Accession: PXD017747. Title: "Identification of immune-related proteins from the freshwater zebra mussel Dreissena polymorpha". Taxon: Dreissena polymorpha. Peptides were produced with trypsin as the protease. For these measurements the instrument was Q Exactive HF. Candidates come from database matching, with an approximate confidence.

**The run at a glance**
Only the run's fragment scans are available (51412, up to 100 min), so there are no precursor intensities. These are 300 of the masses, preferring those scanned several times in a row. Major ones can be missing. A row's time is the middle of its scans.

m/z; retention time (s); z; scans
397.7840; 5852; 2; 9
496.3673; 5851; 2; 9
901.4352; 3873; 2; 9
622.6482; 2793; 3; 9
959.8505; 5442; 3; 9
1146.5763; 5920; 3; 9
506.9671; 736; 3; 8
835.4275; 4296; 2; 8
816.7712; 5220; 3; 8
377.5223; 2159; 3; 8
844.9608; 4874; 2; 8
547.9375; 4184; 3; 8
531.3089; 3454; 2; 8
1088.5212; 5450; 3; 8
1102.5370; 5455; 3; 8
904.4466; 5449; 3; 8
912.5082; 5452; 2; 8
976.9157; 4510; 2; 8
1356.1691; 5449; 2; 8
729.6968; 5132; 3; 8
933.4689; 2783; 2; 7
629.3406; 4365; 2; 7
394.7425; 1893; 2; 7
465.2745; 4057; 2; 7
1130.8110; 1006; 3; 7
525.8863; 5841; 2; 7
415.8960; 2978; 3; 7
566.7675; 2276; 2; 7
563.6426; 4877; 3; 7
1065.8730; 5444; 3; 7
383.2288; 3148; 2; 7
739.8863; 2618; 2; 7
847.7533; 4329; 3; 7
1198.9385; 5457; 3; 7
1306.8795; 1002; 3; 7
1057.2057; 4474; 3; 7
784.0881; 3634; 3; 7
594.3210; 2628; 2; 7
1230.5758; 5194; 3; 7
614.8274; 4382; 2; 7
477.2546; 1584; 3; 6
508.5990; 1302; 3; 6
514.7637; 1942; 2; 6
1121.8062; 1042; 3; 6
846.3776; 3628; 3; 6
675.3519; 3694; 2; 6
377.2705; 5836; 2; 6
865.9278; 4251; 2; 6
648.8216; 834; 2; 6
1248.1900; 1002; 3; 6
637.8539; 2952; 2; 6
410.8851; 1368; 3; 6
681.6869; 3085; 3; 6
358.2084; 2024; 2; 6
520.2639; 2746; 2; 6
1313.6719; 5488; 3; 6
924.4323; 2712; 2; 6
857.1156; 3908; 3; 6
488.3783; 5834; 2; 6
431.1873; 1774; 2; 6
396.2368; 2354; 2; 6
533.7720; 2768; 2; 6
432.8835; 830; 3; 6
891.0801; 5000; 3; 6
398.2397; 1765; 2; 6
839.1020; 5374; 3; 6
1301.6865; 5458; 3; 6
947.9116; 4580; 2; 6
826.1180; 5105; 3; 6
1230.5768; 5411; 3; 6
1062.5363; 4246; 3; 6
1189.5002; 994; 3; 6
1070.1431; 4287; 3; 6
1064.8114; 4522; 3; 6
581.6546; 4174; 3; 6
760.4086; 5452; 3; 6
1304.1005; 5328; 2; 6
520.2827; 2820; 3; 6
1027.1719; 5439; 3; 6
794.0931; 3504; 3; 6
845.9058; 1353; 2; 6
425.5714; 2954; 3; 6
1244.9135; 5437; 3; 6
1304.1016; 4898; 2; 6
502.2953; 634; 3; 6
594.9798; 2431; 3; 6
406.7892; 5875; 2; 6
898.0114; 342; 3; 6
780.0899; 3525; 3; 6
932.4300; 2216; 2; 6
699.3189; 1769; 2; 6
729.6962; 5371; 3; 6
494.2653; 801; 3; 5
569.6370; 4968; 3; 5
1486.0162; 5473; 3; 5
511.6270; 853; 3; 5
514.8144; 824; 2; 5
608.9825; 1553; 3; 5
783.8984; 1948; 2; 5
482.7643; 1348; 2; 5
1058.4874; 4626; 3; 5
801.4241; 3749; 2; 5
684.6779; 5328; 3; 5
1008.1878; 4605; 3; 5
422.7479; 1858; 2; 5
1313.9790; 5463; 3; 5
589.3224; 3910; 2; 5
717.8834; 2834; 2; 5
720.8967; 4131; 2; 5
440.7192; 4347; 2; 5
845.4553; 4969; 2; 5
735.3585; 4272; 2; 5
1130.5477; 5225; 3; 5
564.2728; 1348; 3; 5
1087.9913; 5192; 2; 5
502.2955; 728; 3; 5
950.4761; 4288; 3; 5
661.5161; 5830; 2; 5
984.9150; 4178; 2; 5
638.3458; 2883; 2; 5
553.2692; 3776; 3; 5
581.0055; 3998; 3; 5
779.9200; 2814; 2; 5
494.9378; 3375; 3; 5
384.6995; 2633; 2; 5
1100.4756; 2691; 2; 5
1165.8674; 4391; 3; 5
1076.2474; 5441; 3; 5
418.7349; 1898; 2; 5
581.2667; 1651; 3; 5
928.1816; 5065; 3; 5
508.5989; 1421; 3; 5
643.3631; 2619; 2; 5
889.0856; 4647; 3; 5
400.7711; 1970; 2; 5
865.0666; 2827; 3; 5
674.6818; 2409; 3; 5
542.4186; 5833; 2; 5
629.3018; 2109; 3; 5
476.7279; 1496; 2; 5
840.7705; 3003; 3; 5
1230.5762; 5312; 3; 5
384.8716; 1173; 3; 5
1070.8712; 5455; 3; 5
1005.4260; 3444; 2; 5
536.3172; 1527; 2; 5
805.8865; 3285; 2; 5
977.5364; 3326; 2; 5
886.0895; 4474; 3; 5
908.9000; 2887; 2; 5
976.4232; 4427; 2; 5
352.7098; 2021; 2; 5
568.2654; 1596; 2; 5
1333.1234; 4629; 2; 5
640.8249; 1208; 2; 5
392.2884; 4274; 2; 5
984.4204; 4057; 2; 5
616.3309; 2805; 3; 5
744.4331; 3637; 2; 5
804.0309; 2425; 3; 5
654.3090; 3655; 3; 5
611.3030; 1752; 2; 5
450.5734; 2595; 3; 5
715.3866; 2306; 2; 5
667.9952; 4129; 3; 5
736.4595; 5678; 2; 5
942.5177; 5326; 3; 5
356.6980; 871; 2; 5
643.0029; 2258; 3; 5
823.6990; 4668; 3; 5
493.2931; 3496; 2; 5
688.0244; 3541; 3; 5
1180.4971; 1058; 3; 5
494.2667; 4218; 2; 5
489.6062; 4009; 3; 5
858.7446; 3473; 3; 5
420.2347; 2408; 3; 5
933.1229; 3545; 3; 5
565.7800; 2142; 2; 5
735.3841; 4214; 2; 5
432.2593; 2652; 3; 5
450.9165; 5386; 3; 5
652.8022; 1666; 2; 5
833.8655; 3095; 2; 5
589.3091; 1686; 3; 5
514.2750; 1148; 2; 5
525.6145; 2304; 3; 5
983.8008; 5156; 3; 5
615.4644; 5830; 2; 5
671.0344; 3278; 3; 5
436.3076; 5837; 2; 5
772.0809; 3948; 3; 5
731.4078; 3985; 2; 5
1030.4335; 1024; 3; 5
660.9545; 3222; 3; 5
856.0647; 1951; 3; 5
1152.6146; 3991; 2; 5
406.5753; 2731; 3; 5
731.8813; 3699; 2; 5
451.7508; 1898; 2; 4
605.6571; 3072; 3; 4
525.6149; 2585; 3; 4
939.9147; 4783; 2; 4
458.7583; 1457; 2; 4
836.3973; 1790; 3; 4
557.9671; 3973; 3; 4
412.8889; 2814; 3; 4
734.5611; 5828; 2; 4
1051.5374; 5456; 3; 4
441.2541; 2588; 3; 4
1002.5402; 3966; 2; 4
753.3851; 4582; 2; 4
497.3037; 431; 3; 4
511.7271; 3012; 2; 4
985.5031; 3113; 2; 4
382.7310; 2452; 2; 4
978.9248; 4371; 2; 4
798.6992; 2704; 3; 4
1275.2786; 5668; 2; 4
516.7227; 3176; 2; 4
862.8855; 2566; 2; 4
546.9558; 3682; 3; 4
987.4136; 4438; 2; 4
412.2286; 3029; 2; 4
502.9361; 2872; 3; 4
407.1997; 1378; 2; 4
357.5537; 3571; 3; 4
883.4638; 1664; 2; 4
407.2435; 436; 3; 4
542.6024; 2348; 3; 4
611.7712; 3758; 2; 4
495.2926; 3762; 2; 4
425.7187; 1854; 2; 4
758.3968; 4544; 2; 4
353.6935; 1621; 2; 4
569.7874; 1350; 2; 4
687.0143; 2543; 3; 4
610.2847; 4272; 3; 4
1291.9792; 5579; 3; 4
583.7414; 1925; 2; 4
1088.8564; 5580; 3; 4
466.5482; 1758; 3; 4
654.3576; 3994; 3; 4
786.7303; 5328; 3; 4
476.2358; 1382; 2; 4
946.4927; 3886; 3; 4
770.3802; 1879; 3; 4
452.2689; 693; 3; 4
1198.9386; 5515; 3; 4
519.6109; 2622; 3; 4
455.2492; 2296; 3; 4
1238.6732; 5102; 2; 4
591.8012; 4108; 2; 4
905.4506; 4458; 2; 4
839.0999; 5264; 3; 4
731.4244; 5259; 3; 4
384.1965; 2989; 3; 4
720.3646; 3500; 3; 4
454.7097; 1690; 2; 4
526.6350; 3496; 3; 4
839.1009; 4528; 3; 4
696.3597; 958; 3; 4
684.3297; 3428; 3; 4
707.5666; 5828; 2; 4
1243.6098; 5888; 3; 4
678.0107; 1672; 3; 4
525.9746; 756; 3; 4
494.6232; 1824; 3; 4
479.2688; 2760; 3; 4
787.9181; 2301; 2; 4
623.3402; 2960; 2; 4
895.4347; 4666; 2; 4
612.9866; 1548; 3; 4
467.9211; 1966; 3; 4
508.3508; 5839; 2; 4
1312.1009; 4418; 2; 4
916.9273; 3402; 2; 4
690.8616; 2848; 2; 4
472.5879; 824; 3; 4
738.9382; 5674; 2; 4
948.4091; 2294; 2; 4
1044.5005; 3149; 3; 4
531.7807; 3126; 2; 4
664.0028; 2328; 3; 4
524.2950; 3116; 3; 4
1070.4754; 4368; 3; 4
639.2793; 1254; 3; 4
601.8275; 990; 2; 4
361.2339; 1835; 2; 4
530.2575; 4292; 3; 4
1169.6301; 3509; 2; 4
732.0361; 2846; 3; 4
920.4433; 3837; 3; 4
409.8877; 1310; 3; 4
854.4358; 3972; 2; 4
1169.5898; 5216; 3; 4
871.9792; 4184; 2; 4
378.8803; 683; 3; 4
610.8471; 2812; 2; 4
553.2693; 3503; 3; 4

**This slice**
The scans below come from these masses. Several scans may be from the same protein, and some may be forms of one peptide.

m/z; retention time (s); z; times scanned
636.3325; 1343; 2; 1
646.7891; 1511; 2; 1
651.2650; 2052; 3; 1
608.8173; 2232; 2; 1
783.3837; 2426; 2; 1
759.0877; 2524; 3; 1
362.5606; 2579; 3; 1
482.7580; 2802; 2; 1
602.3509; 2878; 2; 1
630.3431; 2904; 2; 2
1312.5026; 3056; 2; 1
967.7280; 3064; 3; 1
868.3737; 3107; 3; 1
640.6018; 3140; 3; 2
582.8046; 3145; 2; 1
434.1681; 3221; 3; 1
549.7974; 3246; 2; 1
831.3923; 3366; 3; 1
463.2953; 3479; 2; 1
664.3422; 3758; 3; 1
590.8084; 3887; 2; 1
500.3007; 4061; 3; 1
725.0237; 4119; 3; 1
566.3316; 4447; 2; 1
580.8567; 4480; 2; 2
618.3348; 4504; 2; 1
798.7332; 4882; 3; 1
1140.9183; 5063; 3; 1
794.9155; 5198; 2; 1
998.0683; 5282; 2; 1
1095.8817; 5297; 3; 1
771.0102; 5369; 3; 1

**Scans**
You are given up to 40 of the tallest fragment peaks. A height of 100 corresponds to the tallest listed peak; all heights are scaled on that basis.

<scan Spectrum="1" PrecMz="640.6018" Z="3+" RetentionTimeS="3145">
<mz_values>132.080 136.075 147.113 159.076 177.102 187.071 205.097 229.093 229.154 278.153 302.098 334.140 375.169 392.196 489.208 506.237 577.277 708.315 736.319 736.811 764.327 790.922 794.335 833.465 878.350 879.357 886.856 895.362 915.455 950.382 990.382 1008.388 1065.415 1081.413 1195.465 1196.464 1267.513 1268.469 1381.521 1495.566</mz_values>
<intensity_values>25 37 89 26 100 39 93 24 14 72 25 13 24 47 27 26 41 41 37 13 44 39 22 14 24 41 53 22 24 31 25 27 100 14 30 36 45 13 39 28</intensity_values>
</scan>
First choice: FGEDAERYEDMANNMK - 0.99
Protein: 14-3-3 domain-containing protein (DPMN_086258, A0A9D3YH81)
Assigned peaks: y1+ (147.113) | y2+ (278.153) | y3+ (392.196) | y4+ (506.237) | y5+ (577.277) | y6+ (708.315) | y12++ (736.319) | y15++ (886.856) | b2+ (205.097) | b3+ (334.140) | y3-NH3+ (375.169) | y4-NH3+ (489.208) | a2+ (177.102) | GE-CO internal (159.076) | GE internal (187.071) | NN internal (229.093) | GED internal (302.098) | Imm-Y (136.075)

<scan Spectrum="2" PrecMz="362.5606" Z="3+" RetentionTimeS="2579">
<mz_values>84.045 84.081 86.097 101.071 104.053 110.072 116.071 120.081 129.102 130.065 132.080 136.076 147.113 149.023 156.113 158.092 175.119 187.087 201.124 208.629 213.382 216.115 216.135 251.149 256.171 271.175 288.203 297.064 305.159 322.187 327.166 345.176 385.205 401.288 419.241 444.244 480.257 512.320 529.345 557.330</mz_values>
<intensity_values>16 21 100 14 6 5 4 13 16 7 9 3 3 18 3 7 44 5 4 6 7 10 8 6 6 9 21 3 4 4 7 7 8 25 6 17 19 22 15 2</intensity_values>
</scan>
First choice: SKEVLQILR - 0.99
Protein: U5 small nuclear ribonucleoprotein 200 kDa helicase (DPMN_166285, A0A9D4EYC9)
Assigned peaks: y1+ (175.119) | y2+ (288.203) | y3+ (401.288) | y4+ (529.345) | b2+ (216.135) | b3+ (345.176) | b4+ (444.244) | b5+ (557.330) | y1-NH3+ (158.092) | y2-NH3+ (271.175) | y4-NH3+ (512.320) | b3-H2O+ (327.166) | Imm-E-H2O (84.045) | Imm-K-NH3 (84.081) | Imm-L/I (86.097) | Imm-Q (101.071)

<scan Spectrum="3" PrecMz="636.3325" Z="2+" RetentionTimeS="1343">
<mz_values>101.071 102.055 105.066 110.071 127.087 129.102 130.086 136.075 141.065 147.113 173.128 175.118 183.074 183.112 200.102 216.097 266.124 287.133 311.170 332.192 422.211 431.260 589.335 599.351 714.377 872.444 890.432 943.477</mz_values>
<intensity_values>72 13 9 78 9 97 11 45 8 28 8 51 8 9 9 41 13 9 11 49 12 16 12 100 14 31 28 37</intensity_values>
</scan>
First choice: ISQAGTDPAVGQK - 0.99
Protein: C2H2-type domain-containing protein (DPMN_074677, A0A9D3YFT8)
Assigned peaks: y1+ (147.113) | y3+ (332.192) | y4+ (431.260) | y6+ (599.351) | y7+ (714.377) | y9+ (872.444) | y10+ (943.477) | y1-H2O+ (129.102) | y1-NH3+ (130.086) | b2-H2O+ (183.112) | b3-H2O+ (311.170) | a2+ (173.128) | SQA internal (287.133) | Imm-Q (101.071)

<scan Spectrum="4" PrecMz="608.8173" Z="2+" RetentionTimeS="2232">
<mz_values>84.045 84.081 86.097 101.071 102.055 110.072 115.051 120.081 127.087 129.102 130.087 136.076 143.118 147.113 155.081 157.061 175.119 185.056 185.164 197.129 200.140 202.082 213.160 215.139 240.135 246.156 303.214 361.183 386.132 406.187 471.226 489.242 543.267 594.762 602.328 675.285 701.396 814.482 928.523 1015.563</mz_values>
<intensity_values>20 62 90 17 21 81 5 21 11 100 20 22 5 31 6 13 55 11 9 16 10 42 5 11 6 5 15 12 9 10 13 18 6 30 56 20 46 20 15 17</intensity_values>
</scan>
First choice: SNSNLVLQADR - 0.99
Protein: U5 small nuclear ribonucleoprotein 200 kDa helicase (DPMN_166285, A0A9D4EYC9)
Assigned peaks: y1+ (175.119) | y3+ (361.183) | y4+ (489.242) | y5+ (602.328) | y6+ (701.396) | y7+ (814.482) | y8+ (928.523) | y9+ (1015.563) | b2+ (202.082) | y4-H2O+ (471.226) | b2-NH3+ (185.056) | b4-NH3+ (386.132) | LV-CO internal (185.164) | LV internal (213.160) | Imm-Q-NH3 (84.045) | Imm-L/I (86.097) | Imm-Q (101.071)

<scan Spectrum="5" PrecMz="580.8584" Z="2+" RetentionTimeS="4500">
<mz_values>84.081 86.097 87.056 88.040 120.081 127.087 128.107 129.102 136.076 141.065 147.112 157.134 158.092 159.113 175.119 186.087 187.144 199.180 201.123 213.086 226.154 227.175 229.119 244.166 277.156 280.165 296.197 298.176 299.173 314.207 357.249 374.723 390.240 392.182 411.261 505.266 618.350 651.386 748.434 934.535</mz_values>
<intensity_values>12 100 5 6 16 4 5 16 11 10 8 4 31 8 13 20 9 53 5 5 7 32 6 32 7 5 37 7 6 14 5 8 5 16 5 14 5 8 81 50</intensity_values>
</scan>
First choice: LLSVPSILYR - 0.65
Protein: Derlin (DPMN_162633, A0A9D4ITS5), if the peptide is right
Assigned peaks: y1+ (175.119) | y5+ (651.386) | y6+ (748.434) | y6++ (374.723) | y8+ (934.535) | b2+ (227.175) | b3+ (314.207) | y1-NH3+ (158.092) | b3-H2O+ (296.197) | a2+ (199.180) | LS internal (201.123) | LY internal (277.156) | PSI-H2O internal (280.165) | PSI internal (298.176) | ILY internal (390.240) | PSIL internal (411.261) | Imm-L/I (86.097) | Imm-Y (136.076)

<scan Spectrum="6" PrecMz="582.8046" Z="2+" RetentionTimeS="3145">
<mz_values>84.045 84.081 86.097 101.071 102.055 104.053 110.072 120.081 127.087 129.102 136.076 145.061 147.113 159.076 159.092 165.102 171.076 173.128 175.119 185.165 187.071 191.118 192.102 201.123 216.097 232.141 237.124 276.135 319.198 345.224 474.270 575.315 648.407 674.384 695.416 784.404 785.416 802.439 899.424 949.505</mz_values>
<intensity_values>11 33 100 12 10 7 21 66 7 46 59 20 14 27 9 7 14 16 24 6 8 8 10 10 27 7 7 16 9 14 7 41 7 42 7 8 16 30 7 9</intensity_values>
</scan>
First choice: SGAFQVTELGR - 0.99
Protein: U5 small nuclear ribonucleoprotein 200 kDa helicase (DPMN_166285, A0A9D4EYC9)
Assigned peaks: y1+ (175.119) | y2+ (232.141) | y3+ (345.224) | y4+ (474.270) | y5+ (575.315) | y6+ (674.384) | y7+ (802.439) | y8+ (949.505) | b2+ (145.061) | b3+ (216.097) | y7-NH3+ (785.416) | VT-CO internal (173.128) | VT internal (201.123) | FQ internal (276.135) | Imm-E-H2O (84.045) | Imm-L/I (86.097) | Imm-Q (101.071) | Imm-E (102.055) | Imm-F (120.081)

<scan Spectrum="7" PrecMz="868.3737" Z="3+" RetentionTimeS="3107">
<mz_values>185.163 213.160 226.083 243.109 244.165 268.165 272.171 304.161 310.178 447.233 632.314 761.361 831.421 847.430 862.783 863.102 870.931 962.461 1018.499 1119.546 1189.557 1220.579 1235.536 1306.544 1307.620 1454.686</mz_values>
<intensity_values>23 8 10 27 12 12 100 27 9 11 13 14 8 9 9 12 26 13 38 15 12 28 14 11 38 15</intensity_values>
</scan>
First choice: NQGQC(cam)GSC(cam)WAFSTTGSIEGQHYK - 0.90
Protein: Cathepsin L (DPMN_046119, A0A9D4D7B4)
Assigned peaks: y2+ (310.178) | y3+ (447.233) | y5+ (632.314) | y6+ (761.361) | y9+ (1018.499) | y10+ (1119.546) | y11+ (1220.579) | y12+ (1307.620) | y13+ (1454.686) | b2+ (243.109) | b2-NH3+ (226.083)

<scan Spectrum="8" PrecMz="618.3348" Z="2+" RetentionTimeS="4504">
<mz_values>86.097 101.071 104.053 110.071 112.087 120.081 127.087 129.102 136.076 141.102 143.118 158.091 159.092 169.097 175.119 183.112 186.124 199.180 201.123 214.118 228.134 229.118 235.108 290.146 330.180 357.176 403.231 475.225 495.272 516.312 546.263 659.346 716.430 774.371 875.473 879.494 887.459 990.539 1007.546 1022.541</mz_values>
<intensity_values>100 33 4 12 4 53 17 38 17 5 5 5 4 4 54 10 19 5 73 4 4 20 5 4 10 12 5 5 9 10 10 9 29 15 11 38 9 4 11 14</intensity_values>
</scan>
First choice: DLQYVTLLDR - 0.99
Protein: Nuclear pore complex protein Nup205 (DPMN_046259, A0A9D4D6I7)
Assigned peaks: y1+ (175.119) | y2+ (290.146) | y3+ (403.231) | y4+ (516.312) | y6+ (716.430) | y7+ (879.494) | y8+ (1007.546) | b2+ (229.118) | b3+ (357.176) | y1-NH3+ (158.091) | y8-H2O++ (495.272) | a2+ (201.123) | Imm-L/I (86.097) | Imm-Q (101.071) | Imm-R-NH3 (112.087) | Imm-Y (136.076)

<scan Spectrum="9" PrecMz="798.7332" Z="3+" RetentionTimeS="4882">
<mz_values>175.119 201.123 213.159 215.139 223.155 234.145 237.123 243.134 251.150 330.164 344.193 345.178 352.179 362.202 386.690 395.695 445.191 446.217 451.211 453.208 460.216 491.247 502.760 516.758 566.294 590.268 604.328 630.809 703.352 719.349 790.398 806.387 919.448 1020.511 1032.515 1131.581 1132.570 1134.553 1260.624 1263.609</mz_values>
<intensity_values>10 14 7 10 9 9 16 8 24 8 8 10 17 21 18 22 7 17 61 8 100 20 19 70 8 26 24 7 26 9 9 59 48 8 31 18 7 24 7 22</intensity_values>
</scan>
First choice: HLSDHLSELVENTISDLEQSK - 0.99
Protein: U5 small nuclear ribonucleoprotein 200 kDa helicase (DPMN_166285, A0A9D4EYC9)
Assigned peaks: y2+ (234.145) | y3+ (362.202) | y4+ (491.247) | y5+ (604.328) | y6+ (719.349) | y7+ (806.387) | y9+ (1020.511) | y10+ (1134.553) | y11+ (1263.609) | b2+ (251.150) | b4+ (453.208) | b5+ (590.268) | b6+ (703.352) | b6++ (352.179) | b7++ (395.695) | b8++ (460.216) | b9+ (1032.515) | b9++ (516.758) | b10+ (1131.581) | b10++ (566.294) | b11+ (1260.624) | b11++ (630.809) | y3-H2O+ (344.193) | y3-NH3+ (345.178) | y4-H2O++ (237.123) | b7-H2O++ (386.690) | b8-H2O++ (451.211) | a2+ (223.155) | LS internal (201.123) | LV internal (213.159) | TI internal (215.139) | EL internal (243.134) | LSE internal (330.164) | SDLE internal (445.191)

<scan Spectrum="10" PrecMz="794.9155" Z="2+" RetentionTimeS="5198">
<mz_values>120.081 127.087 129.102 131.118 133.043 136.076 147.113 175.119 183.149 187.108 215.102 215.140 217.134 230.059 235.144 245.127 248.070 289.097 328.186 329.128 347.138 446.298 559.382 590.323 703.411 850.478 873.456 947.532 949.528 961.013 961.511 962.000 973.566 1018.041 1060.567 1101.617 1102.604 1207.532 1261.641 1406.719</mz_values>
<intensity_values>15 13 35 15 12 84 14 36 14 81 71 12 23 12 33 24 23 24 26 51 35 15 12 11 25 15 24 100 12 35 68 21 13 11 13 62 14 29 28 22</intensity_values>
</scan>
First choice: DVLC(cam)GAADEVLSVLK - 0.99
Protein: U5 small nuclear ribonucleoprotein 200 kDa helicase (DPMN_166285, A0A9D4EYC9)
Assigned peaks: y1+ (147.113) | y4+ (446.298) | y5+ (559.382) | y9+ (973.566) | y11+ (1101.617) | y12+ (1261.641) | b2+ (215.102) | b3+ (328.186) | y1-H2O+ (129.102) | a2+ (187.108) | C(cam)GA internal (289.097) | Imm-C(cam) (133.043)

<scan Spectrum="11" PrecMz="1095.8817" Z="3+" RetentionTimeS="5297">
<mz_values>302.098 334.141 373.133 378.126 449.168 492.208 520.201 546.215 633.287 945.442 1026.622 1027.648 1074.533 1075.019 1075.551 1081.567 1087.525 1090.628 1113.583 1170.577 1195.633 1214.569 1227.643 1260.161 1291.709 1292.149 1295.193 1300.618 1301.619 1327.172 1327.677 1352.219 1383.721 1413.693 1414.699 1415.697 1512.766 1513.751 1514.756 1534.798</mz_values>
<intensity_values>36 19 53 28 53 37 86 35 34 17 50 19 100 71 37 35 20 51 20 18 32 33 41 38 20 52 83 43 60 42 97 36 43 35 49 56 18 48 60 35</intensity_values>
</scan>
First choice: AFDDAIAELDNLREDTYKDSTLIM(ox)QLLR - 0.60
Protein: 14-3-3 domain-containing protein (DPMN_086258, A0A9D3YH81), if the peptide is right
Assigned peaks: y9+ (1090.628) | y19++ (1170.577) | y22++ (1327.172) | y23++ (1383.721) | b3+ (334.141) | b4+ (449.168) | b5+ (520.201) | b6+ (633.287) | y9-CH4SO+ (1026.622) | a5+ (492.208) | y22++ 13C (1327.677)

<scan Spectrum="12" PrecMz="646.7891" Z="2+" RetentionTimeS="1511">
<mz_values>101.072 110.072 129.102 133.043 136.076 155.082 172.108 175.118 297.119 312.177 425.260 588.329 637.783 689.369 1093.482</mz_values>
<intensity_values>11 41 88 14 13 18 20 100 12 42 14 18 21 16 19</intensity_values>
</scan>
First choice: QADC(cam)ETYLHR - 0.99
Protein: RNA helicase (DPMN_128977, A0A9D4H1T6)
Assigned peaks: y1+ (175.118) | y2+ (312.177) | y3+ (425.260) | y4+ (588.329) | y5+ (689.369) | y8+ (1093.482) | b3-H2O+ (297.119) | a1+ (101.072) | a2+ (172.108) | precursor-H2O++ (637.783) | Imm-H (110.072) | Imm-C(cam) (133.043) | Imm-Y (136.076)

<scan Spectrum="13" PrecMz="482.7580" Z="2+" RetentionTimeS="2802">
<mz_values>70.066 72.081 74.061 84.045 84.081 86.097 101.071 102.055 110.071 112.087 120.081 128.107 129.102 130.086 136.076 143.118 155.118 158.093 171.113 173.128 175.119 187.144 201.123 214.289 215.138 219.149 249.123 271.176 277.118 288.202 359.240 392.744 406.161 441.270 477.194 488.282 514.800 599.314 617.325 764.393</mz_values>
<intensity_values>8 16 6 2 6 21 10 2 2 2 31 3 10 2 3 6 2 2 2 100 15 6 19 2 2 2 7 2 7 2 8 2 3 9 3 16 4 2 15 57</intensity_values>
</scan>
First choice: TVFEEAIR - 0.99
Protein: Uncharacterized protein (DPMN_037062, A0A9D4ME89)
Assigned peaks: y1+ (175.119) | y2+ (288.202) | y3+ (359.240) | y4+ (488.282) | y5+ (617.325) | y6+ (764.393) | b2+ (201.123) | y1-NH3+ (158.093) | y2-NH3+ (271.176) | y5-H2O+ (599.314) | a1+ (74.061) | a2+ (173.128) | FE-CO internal (249.123) | FE internal (277.118) | FEE internal (406.161) | FEEA internal (477.194) | Imm-V (72.081) | Imm-E-H2O (84.045) | Imm-L/I (86.097) | Imm-E (102.055) | Imm-R-NH3 (112.087) | Imm-F (120.081)

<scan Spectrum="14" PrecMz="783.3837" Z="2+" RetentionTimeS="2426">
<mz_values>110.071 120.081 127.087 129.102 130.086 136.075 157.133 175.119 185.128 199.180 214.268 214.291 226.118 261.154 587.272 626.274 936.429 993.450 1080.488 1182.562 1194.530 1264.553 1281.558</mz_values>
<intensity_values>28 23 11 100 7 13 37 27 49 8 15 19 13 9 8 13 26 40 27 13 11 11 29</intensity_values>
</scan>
First choice: ALVSNSGPNVQYC(cam)R at M+1 - 0.99
Protein: Nuclear pore complex protein Nup205 (DPMN_046259, A0A9D4D6I7)
Assigned peaks: y1+ (175.119) | y4+ (626.274) | y7+ (936.429) | y8+ (993.450) | y9+ (1080.488) | y10+ (1194.530) | y11+ (1281.558) | b2+ (185.128) | y11-NH3+ (1264.553) | a2+ (157.133) | Imm-Y (136.075)

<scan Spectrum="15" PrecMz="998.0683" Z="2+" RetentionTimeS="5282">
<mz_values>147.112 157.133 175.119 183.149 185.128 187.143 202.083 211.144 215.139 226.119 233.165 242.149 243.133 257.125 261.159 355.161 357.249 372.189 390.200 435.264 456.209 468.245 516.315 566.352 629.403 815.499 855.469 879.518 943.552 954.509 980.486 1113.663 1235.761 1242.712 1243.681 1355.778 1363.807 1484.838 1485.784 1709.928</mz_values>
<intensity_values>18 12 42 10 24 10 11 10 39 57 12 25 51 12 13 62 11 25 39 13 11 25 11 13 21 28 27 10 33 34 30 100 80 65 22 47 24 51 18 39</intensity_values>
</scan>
First choice: AITPQELEGLQSVLELVR - 0.90
Protein: Nuclear pore complex protein Nup205 (DPMN_046259, A0A9D4D6I7)
Assigned peaks: y1+ (175.119) | y4+ (516.315) | y5+ (629.403) | y7+ (815.499) | y8+ (943.552) | y10+ (1113.663) | y11+ (1242.712) | y12+ (1355.778) | y13+ (1484.838) | y15+ (1709.928) | y15++ (855.469) | b2+ (185.128) | a2+ (157.133) | IT-CO internal (187.143) | IT internal (215.139) | PQ internal (226.119) | LQ internal (242.149) | EL internal (243.133) | PQE internal (355.161) | TPQE internal (456.209) | PQEL internal (468.245)

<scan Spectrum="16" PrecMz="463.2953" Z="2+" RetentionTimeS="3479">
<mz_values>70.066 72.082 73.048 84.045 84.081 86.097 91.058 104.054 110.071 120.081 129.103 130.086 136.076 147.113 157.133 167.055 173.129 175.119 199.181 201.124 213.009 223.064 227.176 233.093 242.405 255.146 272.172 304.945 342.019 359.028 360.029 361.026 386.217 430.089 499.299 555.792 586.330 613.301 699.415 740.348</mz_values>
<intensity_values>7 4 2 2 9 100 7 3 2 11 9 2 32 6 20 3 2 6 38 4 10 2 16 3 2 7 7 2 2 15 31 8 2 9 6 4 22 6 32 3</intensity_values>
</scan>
First choice: LLLSINPR - 0.99
Protein: Nuclear pore complex protein Nup205 (DPMN_046259, A0A9D4D6I7)
Assigned peaks: y1+ (175.119) | y2+ (272.172) | y3+ (386.217) | y4+ (499.299) | y5+ (586.330) | y6+ (699.415) | b2+ (227.176) | y2-NH3+ (255.146) | a2+ (199.181) | LS-CO internal (173.129) | LS internal (201.124) | Imm-P (70.066) | Imm-L/I (86.097)

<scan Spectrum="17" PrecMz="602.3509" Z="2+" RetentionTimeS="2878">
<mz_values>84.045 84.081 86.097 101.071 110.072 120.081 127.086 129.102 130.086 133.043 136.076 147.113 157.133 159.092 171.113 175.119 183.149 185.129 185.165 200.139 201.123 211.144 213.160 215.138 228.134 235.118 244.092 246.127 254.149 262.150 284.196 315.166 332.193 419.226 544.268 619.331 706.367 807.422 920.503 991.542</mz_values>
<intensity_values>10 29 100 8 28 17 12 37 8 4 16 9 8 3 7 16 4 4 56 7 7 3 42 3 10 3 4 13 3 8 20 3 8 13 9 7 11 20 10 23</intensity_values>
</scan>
First choice: IVALTSSLSNAK - 0.99
Protein: U5 small nuclear ribonucleoprotein 200 kDa helicase (DPMN_166285, A0A9D4EYC9)
Assigned peaks: y1+ (147.113) | y3+ (332.193) | y4+ (419.226) | y7+ (706.367) | y8+ (807.422) | y9+ (920.503) | y10+ (991.542) | b2+ (213.160) | b3+ (284.196) | y1-H2O+ (129.102) | y1-NH3+ (130.086) | y2-H2O+ (200.139) | y2-NH3+ (201.123) | y3-NH3+ (315.166) | a2+ (185.165) | AL-CO internal (157.133) | VA internal (171.113) | AL internal (185.129) | LT internal (215.138) | Imm-K-NH3 (84.081) | Imm-L/I (86.097)

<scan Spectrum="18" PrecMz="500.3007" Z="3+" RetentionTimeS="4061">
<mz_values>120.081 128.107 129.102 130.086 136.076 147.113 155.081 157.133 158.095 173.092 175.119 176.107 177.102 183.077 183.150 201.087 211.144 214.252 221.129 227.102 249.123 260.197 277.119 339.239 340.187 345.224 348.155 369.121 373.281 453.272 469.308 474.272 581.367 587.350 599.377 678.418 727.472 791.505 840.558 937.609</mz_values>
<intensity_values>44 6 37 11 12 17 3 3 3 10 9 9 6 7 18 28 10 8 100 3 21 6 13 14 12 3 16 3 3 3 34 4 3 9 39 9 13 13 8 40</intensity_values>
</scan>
First choice: TFEALPLKPELLK - 0.99
Protein: RNA helicase (DPMN_128977, A0A9D4H1T6)
Assigned peaks: y1+ (147.113) | y2+ (260.197) | y3+ (373.281) | y5+ (599.377) | y6+ (727.472) | y7+ (840.558) | y8+ (937.609) | y8++ (469.308) | b2+ (249.123) | y1-H2O+ (129.102) | y1-NH3+ (130.086) | y5-H2O+ (581.367) | a2+ (221.129) | EA-CO internal (173.092) | EA-H2O internal (183.077) | LP-CO internal (183.150) | EA internal (201.087) | LP internal (211.144) | PE internal (227.102) | FE internal (277.119) | PLK internal (339.239) | PEL internal (340.187) | FEA internal (348.155) | PELL internal (453.272) | PLKPEL internal (678.418) | Imm-F (120.081)

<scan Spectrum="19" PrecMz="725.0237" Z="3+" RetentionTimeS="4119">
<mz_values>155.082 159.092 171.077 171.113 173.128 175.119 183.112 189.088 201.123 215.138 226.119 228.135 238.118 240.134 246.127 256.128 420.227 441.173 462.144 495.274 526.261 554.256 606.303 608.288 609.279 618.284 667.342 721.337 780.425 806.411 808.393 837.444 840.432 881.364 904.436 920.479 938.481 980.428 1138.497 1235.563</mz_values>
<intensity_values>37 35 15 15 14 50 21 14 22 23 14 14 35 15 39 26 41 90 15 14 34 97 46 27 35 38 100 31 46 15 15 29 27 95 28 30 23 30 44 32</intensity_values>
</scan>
First choice: STDHILIGTPGTVC(cam)DWC(cam)LK - 0.90
Protein: RNA helicase (DPMN_128977, A0A9D4H1T6)
Assigned peaks: y3+ (420.227) | y4+ (606.303) | y5+ (721.337) | y6+ (881.364) | y7+ (980.428) | y9+ (1138.497) | y10+ (1235.563) | y10++ (618.284) | b2+ (189.088) | b4+ (441.173) | b5+ (554.256) | b6+ (667.342) | b7+ (780.425) | b8+ (837.444) | b9+ (938.481) | y10-H2O++ (609.279) | b2-H2O+ (171.077) | b9-H2O+ (920.479) | a5+ (526.261) | PG internal (155.082) | IG internal (171.113) | TV-CO internal (173.128) | TV-H2O internal (183.112) | TV internal (201.123) | GTP-H2O internal (238.118) | GTP internal (256.128) | C(cam)DW internal (462.144) | Imm-W (159.092)

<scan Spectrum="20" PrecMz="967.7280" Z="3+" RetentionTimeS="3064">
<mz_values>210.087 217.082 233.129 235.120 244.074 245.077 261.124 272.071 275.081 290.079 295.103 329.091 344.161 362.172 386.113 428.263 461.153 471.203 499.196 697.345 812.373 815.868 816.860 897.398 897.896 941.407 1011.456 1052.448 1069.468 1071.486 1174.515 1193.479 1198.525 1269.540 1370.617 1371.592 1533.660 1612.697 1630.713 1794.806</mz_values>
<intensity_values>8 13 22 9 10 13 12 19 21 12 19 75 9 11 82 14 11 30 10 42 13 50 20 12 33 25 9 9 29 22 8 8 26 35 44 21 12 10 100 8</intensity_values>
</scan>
First choice: EC(cam)GGLESEEDYPYTAEQEDSC(cam)RFK at M+2 - 0.90
Protein: Cathepsin L (DPMN_046119, A0A9D4D7B4)
Assigned peaks: y5+ (697.345) | y6+ (812.373) | y7+ (941.407) | y7++ (471.203) | y8+ (1069.468) | y9+ (1198.525) | y10+ (1269.540) | y11+ (1370.617) | y12+ (1533.660) | y13+ (1630.713) | y13++ (815.868) | y14++ (897.398) | b2+ (290.079) | y8-NH3+ (1052.448) | y13-H2O+ (1612.697) | b2-H2O+ (272.071) | b3-H2O+ (329.091) | b4-H2O+ (386.113) | b5-H2O+ (499.196) | ES internal (217.082) | YP-CO internal (233.129) | ED internal (245.077) | YP internal (261.124) | C(cam)GG internal (275.081) | PYT-H2O internal (344.161) | PYT internal (362.172) | SEED internal (461.153) | y14++ 13C (897.896)

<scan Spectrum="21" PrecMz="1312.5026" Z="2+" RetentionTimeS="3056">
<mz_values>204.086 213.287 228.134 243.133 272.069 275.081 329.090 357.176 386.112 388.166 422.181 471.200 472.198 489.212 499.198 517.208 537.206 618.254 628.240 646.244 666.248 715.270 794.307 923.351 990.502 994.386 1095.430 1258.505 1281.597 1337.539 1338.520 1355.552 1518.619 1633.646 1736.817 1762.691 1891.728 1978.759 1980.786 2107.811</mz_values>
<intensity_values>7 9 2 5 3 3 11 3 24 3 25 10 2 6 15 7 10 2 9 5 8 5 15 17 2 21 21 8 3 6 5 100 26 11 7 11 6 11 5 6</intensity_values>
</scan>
First choice: EC(cam)GGLESEEDYPYTAEQEDSC(cam)R - 0.99
Protein: Cathepsin L (DPMN_046119, A0A9D4D7B4)
Assigned peaks: y3+ (422.181) | y4+ (537.206) | y5+ (666.248) | y6+ (794.307) | y7+ (923.351) | y8+ (994.386) | y9+ (1095.430) | y10+ (1258.505) | y11+ (1355.552) | y12+ (1518.619) | y13+ (1633.646) | y14+ (1762.691) | y15+ (1891.728) | y16+ (1978.759) | y17+ (2107.811) | b5+ (517.208) | b6+ (646.244) | y11-H2O+ (1337.539) | y11-NH3+ (1338.520) | b2-H2O+ (272.069) | b3-H2O+ (329.090) | b4-H2O+ (386.112) | b5-H2O+ (499.198) | b6-H2O+ (628.240) | b7-H2O+ (715.270) | a5+ (489.212) | a6+ (618.254) | GGL internal (228.134) | LE internal (243.133) | C(cam)GG internal (275.081) | GGLE internal (357.176) | C(cam)GGL internal (388.166)

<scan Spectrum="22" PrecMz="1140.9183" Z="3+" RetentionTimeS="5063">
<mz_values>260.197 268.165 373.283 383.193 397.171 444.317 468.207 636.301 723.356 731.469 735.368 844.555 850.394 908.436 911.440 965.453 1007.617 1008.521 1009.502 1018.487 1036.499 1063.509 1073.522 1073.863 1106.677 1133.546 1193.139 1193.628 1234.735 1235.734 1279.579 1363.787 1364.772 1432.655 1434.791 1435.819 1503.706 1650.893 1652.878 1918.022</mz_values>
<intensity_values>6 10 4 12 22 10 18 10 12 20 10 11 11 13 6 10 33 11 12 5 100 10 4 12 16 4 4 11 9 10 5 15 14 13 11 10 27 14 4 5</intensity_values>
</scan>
First choice: LGGGMHGLGQGAPPSDAPAVDTAEQVYISSLALLK - 0.99
Protein: MPN domain-containing protein (DPMN_072642, A0A9D4BXN7)
Assigned peaks: y2+ (260.197) | y3+ (373.283) | y4+ (444.317) | y7+ (731.469) | y8+ (844.555) | y9+ (1007.617) | y10+ (1106.677) | y11+ (1234.735) | y12+ (1363.787) | y15+ (1650.893) | y18+ (1918.022) | y23++ (1193.139) | b8+ (723.356) | b10+ (908.436) | b11+ (965.453) | b12+ (1036.499) | b13+ (1133.546) | b16+ (1432.655) | b17+ (1503.706) | b12-H2O+ (1018.487) | PAV internal (268.165) | PAVD internal (383.193) | PPSD internal (397.171) | PPSDA internal (468.207) | y11+ 13C (1235.734)

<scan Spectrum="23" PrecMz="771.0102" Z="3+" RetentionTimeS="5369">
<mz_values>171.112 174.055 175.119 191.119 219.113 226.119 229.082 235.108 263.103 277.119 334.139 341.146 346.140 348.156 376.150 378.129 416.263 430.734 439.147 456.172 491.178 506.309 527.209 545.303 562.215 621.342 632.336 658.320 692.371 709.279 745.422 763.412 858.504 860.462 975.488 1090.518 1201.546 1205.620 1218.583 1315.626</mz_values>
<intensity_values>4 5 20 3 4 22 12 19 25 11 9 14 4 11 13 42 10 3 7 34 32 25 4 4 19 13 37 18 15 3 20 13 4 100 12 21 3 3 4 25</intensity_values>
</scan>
First choice: (ac)-ADFDAFESAPQDDPAADFLAR - 0.99
Protein: Clathrin light chain (DPMN_021210, A0A9D4NMH8)
Assigned peaks: y1+ (175.119) | y4+ (506.309) | y5+ (621.342) | y6+ (692.371) | y7+ (763.412) | y8+ (860.462) | y8++ (430.734) | y9+ (975.488) | y10+ (1090.518) | y11+ (1218.583) | y12+ (1315.626) | y12++ (658.320) | b2+ (229.082) | b3+ (376.150) | b4+ (491.178) | b5+ (562.215) | b6+ (709.279) | y11-NH3+ (1201.546) | a3+ (348.156) | AF-CO internal (191.119) | AF internal (219.113) | PQ internal (226.119) | DF-CO internal (235.108) | DF internal (263.103) | FE internal (277.119) | FDA internal (334.139) | PQD internal (341.146) | DFD internal (378.129) | PQDD internal (456.172)

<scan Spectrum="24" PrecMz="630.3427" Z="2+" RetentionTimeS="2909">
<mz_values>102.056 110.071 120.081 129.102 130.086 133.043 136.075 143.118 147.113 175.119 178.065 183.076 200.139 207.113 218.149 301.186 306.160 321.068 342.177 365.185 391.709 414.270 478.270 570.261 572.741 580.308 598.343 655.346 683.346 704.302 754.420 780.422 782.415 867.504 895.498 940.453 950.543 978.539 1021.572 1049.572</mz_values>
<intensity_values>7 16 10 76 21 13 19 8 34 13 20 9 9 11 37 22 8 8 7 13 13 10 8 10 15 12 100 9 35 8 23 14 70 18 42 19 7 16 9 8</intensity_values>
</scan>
First choice: (ac)-ADRANLVLM(ox)AK - 0.99
Protein: 14-3-3 domain-containing protein (DPMN_086258, A0A9D3YH81)
Assigned peaks: y1+ (147.113) | y2+ (218.149) | y3+ (365.185) | y4+ (478.270) | b5+ (570.261) | b6+ (683.346) | b6++ (342.177) | b7+ (782.415) | b7++ (391.709) | b8+ (895.498) | y1-H2O+ (129.102) | y1-NH3+ (130.086) | y2-H2O+ (200.139) | y3-CH4SO+ (301.186) | y4-CH4SO+ (414.270) | b9-CH4SO+ (978.539) | b10-CH4SO+ (1049.572) | a6+ (655.346) | a7+ (754.420) | a8+ (867.504) | precursor-CH4SO++ (598.343)

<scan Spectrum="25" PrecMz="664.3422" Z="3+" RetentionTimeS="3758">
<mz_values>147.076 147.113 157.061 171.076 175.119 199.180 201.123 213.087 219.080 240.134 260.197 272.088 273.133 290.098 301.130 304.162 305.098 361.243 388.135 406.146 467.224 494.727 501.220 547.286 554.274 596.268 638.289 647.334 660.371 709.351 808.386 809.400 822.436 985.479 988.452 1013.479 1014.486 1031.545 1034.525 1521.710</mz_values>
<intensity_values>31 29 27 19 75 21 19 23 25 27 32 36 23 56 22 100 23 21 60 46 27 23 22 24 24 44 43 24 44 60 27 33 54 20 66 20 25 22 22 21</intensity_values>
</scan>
First choice: AIHHLDADDIEALEKIST - 0.60
Protein: RNA helicase (DPMN_128977, A0A9D4H1T6), if the peptide is right
Assigned peaks: b9+ (988.452) | b9++ (494.727)

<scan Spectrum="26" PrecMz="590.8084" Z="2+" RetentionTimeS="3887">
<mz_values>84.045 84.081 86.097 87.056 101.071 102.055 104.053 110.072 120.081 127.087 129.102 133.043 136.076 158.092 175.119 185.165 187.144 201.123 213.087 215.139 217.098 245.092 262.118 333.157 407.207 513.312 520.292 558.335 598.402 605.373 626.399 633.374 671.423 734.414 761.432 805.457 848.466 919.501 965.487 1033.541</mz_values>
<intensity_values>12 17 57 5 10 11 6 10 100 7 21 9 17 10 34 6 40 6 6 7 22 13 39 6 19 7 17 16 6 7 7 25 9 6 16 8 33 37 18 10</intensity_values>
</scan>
First choice: TIC(cam)AEFAVLR at M+1 - 0.90
Protein: U5 small nuclear ribonucleoprotein 200 kDa helicase (DPMN_166285, A0A9D4EYC9)
Assigned peaks: y1+ (175.119) | y5+ (605.373) | y6+ (734.414) | y7+ (805.457) | y8+ (965.487) | b2+ (215.139) | y1-NH3+ (158.092) | a2+ (187.144) | Imm-E-H2O (84.045) | Imm-L/I (86.097) | Imm-E (102.055) | Imm-F (120.081) | Imm-C(cam) (133.043)

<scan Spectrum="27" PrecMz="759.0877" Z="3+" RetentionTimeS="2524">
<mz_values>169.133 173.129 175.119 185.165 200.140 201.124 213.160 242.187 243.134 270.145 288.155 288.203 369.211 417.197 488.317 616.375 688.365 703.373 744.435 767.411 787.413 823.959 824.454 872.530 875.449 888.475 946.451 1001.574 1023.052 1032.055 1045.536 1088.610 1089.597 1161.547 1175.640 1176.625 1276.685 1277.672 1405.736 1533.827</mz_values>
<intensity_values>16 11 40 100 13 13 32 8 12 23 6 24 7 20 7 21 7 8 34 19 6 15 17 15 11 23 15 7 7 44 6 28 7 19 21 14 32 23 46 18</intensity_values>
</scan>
First choice: VISSIELKETSSEKQQSIIR - 0.99
Protein: 14-3-3 domain-containing protein (DPMN_086258, A0A9D3YH81)
Assigned peaks: y1+ (175.119) | y2+ (288.203) | y4+ (488.317) | y5+ (616.375) | y6+ (744.435) | y7+ (872.530) | y8+ (1001.574) | y9+ (1088.610) | y10+ (1175.640) | y11+ (1276.685) | y12+ (1405.736) | y12++ (703.373) | y13+ (1533.827) | y13++ (767.411) | y14++ (823.959) | y15++ (888.475) | y18++ (1032.055) | b2+ (213.160) | y18-H2O++ (1023.052) | b4-H2O+ (369.211) | a2+ (185.165) | IS-CO internal (173.129) | IS internal (201.124) | LK internal (242.187) | IE internal (243.134) | ISS-H2O internal (270.145) | ISS internal (288.155) | SSIE internal (417.197) | y14++ 13C (824.454)

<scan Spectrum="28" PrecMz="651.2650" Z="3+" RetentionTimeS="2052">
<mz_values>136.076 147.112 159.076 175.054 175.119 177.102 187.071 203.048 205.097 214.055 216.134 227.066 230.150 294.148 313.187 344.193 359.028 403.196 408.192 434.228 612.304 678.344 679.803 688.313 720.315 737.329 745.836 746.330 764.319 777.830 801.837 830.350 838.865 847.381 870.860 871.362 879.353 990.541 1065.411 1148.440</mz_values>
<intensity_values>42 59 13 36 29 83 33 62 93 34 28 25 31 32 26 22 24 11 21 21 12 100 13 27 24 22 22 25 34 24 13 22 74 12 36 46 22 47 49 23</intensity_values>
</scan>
First choice: FGEDAERYEDM(ox)ANNM(ox)K - 0.90
Protein: 14-3-3 domain-containing protein (DPMN_086258, A0A9D3YH81)
Assigned peaks: y1+ (147.112) | y2+ (294.148) | y3+ (408.192) | b2+ (205.097) | y2-CH4SO+ (230.150) | y3-CH4SO+ (344.193) | a2+ (177.102) | Imm-Y (136.076)

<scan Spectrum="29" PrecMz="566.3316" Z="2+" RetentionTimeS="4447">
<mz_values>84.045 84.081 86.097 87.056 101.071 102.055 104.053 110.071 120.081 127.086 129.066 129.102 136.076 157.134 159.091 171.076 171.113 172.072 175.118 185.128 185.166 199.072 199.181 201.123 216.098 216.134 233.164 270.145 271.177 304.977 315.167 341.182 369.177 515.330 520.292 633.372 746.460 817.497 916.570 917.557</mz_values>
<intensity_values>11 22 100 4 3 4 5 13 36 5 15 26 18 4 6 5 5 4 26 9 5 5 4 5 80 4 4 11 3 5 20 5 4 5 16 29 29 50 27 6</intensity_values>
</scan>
First choice: TNVALLTMLR - 0.99
Protein: U5 small nuclear ribonucleoprotein 200 kDa helicase (DPMN_166285, A0A9D4EYC9)
Assigned peaks: y1+ (175.118) | y4+ (520.292) | y5+ (633.372) | y6+ (746.460) | y7+ (817.497) | y8+ (916.570) | b2+ (216.098) | b3+ (315.167) | y2-NH3+ (271.177) | b2-NH3+ (199.072) | b4-NH3+ (369.177) | AL-CO internal (157.134) | VA internal (171.113) | AL internal (185.128) | Imm-L/I (86.097) | Imm-N (87.056) | Imm-M (104.053)

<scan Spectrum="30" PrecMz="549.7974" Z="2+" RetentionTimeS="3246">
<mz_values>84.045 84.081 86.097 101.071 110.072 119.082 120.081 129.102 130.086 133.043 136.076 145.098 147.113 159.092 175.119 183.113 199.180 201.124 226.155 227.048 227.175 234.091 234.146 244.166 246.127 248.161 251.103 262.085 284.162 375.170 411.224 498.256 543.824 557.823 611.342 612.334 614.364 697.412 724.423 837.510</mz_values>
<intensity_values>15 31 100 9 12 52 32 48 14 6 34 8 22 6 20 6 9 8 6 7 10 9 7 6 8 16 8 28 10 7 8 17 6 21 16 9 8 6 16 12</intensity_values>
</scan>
First choice: TC(cam)LLISYTK - 0.99
Protein: Uncharacterized protein (DPMN_037062, A0A9D4ME89)
Assigned peaks: y1+ (147.113) | y2+ (248.161) | y3+ (411.224) | y4+ (498.256) | y5+ (611.342) | y6+ (724.423) | y7+ (837.510) | b2+ (262.085) | b3+ (375.170) | y1-H2O+ (129.102) | y1-NH3+ (130.086) | a2+ (234.091) | IS-H2O internal (183.113) | LL-CO internal (199.180) | IS internal (201.124) | LL internal (227.175) | SY internal (251.103) | Imm-K-NH3 (84.081) | Imm-L/I (86.097) | Imm-C(cam) (133.043) | Imm-Y (136.076)

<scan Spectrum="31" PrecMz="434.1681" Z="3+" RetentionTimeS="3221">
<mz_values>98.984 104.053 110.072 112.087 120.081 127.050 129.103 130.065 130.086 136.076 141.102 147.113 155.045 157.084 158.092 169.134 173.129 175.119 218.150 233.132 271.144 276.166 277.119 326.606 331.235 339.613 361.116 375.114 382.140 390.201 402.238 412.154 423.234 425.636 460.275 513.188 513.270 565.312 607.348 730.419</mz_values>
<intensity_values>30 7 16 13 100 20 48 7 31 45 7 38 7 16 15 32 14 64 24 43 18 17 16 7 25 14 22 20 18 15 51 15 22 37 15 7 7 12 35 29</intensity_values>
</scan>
First choice: none found

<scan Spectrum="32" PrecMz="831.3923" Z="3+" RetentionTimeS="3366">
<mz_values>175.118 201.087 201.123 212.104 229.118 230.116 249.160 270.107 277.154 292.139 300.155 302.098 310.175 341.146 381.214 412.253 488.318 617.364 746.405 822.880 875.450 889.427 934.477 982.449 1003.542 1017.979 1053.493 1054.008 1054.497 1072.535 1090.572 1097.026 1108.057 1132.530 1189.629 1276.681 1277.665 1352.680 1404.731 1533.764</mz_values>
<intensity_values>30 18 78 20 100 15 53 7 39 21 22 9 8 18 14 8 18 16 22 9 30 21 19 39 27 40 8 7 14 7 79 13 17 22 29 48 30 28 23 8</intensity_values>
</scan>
First choice: VEASAAGEDEEQSVSKEEESLLR - 0.99
Protein: RNA helicase (DPMN_128977, A0A9D4H1T6)
Assigned peaks: y1+ (175.118) | y4+ (488.318) | y5+ (617.364) | y6+ (746.405) | y7+ (875.450) | y8+ (1003.542) | y9+ (1090.572) | y10+ (1189.629) | y11+ (1276.681) | y12+ (1404.731) | y13+ (1533.764) | y15++ (889.427) | y17++ (982.449) | y18++ (1017.979) | y19++ (1053.493) | y20++ (1097.026) | y21++ (1132.530) | b2+ (229.118) | b3+ (300.155) | a2+ (201.123) | EA internal (201.087) | GED internal (302.098)

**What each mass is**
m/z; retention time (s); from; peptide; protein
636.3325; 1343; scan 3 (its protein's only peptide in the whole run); ISQAGTDPAVGQK; C2H2-type domain-containing protein (A0A9D3YFT8) (rests on one peptide)
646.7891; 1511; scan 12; QADC(cam)ETYLHR; RNA helicase (A0A9D4H1T6)
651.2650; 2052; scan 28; FGEDAERYEDM(ox)ANNM(ox)K; 14-3-3 domain-containing protein (A0A9D3YH81)
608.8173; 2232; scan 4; SNSNLVLQADR; U5 small nuclear ribonucleoprotein 200 kDa helicase (A0A9D4EYC9)
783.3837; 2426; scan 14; ALVSNSGPNVQYC(cam)R at M+1; Nuclear pore complex protein Nup205 (A0A9D4D6I7)
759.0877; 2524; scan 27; VISSIELKETSSEKQQSIIR; 14-3-3 domain-containing protein (A0A9D3YH81)
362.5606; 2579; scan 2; SKEVLQILR; U5 small nuclear ribonucleoprotein 200 kDa helicase (A0A9D4EYC9)
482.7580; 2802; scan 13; TVFEEAIR; Uncharacterized protein (A0A9D4ME89)
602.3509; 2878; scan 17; IVALTSSLSNAK; U5 small nuclear ribonucleoprotein 200 kDa helicase (A0A9D4EYC9)
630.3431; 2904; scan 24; (ac)-ADRANLVLM(ox)AK; 14-3-3 domain-containing protein (A0A9D3YH81)
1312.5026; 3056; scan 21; EC(cam)GGLESEEDYPYTAEQEDSC(cam)R; Cathepsin L (A0A9D4D7B4)
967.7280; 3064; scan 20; EC(cam)GGLESEEDYPYTAEQEDSC(cam)RFK at M+2; Cathepsin L (A0A9D4D7B4)
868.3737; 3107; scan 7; NQGQC(cam)GSC(cam)WAFSTTGSIEGQHYK; Cathepsin L (A0A9D4D7B4)
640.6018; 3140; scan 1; FGEDAERYEDMANNMK; 14-3-3 domain-containing protein (A0A9D3YH81)
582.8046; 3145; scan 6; SGAFQVTELGR; U5 small nuclear ribonucleoprotein 200 kDa helicase (A0A9D4EYC9)
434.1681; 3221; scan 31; unknown; -
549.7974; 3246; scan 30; TC(cam)LLISYTK; Uncharacterized protein (A0A9D4ME89)
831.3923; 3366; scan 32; VEASAAGEDEEQSVSKEEESLLR; RNA helicase (A0A9D4H1T6)
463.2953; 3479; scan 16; LLLSINPR; Nuclear pore complex protein Nup205 (A0A9D4D6I7)
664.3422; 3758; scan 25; AIHHLDADDIEALEKIST (uncertain); RNA helicase (A0A9D4H1T6), if the peptide is right
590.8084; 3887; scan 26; TIC(cam)AEFAVLR at M+1; U5 small nuclear ribonucleoprotein 200 kDa helicase (A0A9D4EYC9)
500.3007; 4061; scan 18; TFEALPLKPELLK; RNA helicase (A0A9D4H1T6)
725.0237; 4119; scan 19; STDHILIGTPGTVC(cam)DWC(cam)LK; RNA helicase (A0A9D4H1T6)
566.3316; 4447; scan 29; TNVALLTMLR; U5 small nuclear ribonucleoprotein 200 kDa helicase (A0A9D4EYC9)
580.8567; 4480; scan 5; LLSVPSILYR (uncertain); Derlin (A0A9D4ITS5), if the peptide is right
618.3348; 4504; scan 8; DLQYVTLLDR; Nuclear pore complex protein Nup205 (A0A9D4D6I7)
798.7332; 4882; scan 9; HLSDHLSELVENTISDLEQSK; U5 small nuclear ribonucleoprotein 200 kDa helicase (A0A9D4EYC9)
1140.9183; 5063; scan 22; LGGGMHGLGQGAPPSDAPAVDTAEQVYISSLALLK; MPN domain-containing protein (A0A9D4BXN7)
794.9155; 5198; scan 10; DVLC(cam)GAADEVLSVLK; U5 small nuclear ribonucleoprotein 200 kDa helicase (A0A9D4EYC9)
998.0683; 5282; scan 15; AITPQELEGLQSVLELVR; Nuclear pore complex protein Nup205 (A0A9D4D6I7)
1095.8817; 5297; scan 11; AFDDAIAELDNLREDTYKDSTLIM(ox)QLLR (uncertain); 14-3-3 domain-containing protein (A0A9D3YH81), if the peptide is right
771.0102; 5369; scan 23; (ac)-ADFDAFESAPQDDPAADFLAR; Clathrin light chain (A0A9D4NMH8)

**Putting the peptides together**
- Scans 1, 24, 27 and 28: 3 peptides of 14-3-3 domain-containing protein (DPMN_086258, A0A9D3YH81). These scans cover residues 2-28 and 62-81 of its 247 residues. Scan 11 may belong here too.
- Scans 2, 4, 6, 9, 10, 17, 26 and 29: 8 peptides of U5 small nuclear ribonucleoprotein 200 kDa helicase (DPMN_166285, A0A9D4EYC9). These scans cover residues 15-25, 130-144, 287-295, 510-519, 976-986, 1359-1368, 1489-1500 and 1788-1808 of its 2146 residues.
- Scans 7, 20 and 21: 3 peptides of Cathepsin L (DPMN_046119, A0A9D4D7B4). These scans cover residues 147-169 and 208-231 of its 280 residues.
- Scans 8, 14, 15 and 16: 4 peptides of Nuclear pore complex protein Nup205 (DPMN_046259, A0A9D4D6I7). These scans cover residues 188-205, 482-489, 979-988 and 1384-1397 of its 1644 residues.
- Scans 12, 18, 19 and 32: 4 peptides of RNA helicase (DPMN_128977, A0A9D4H1T6). These scans cover residues 53-75, 105-117, 221-239 and 431-440 of its 493 residues. Scan 25 may belong here too.
- Scans 13 and 30: 2 peptides of Uncharacterized protein (DPMN_037062, A0A9D4ME89). These scans cover residues 17-25 and 167-174 of its 193 residues.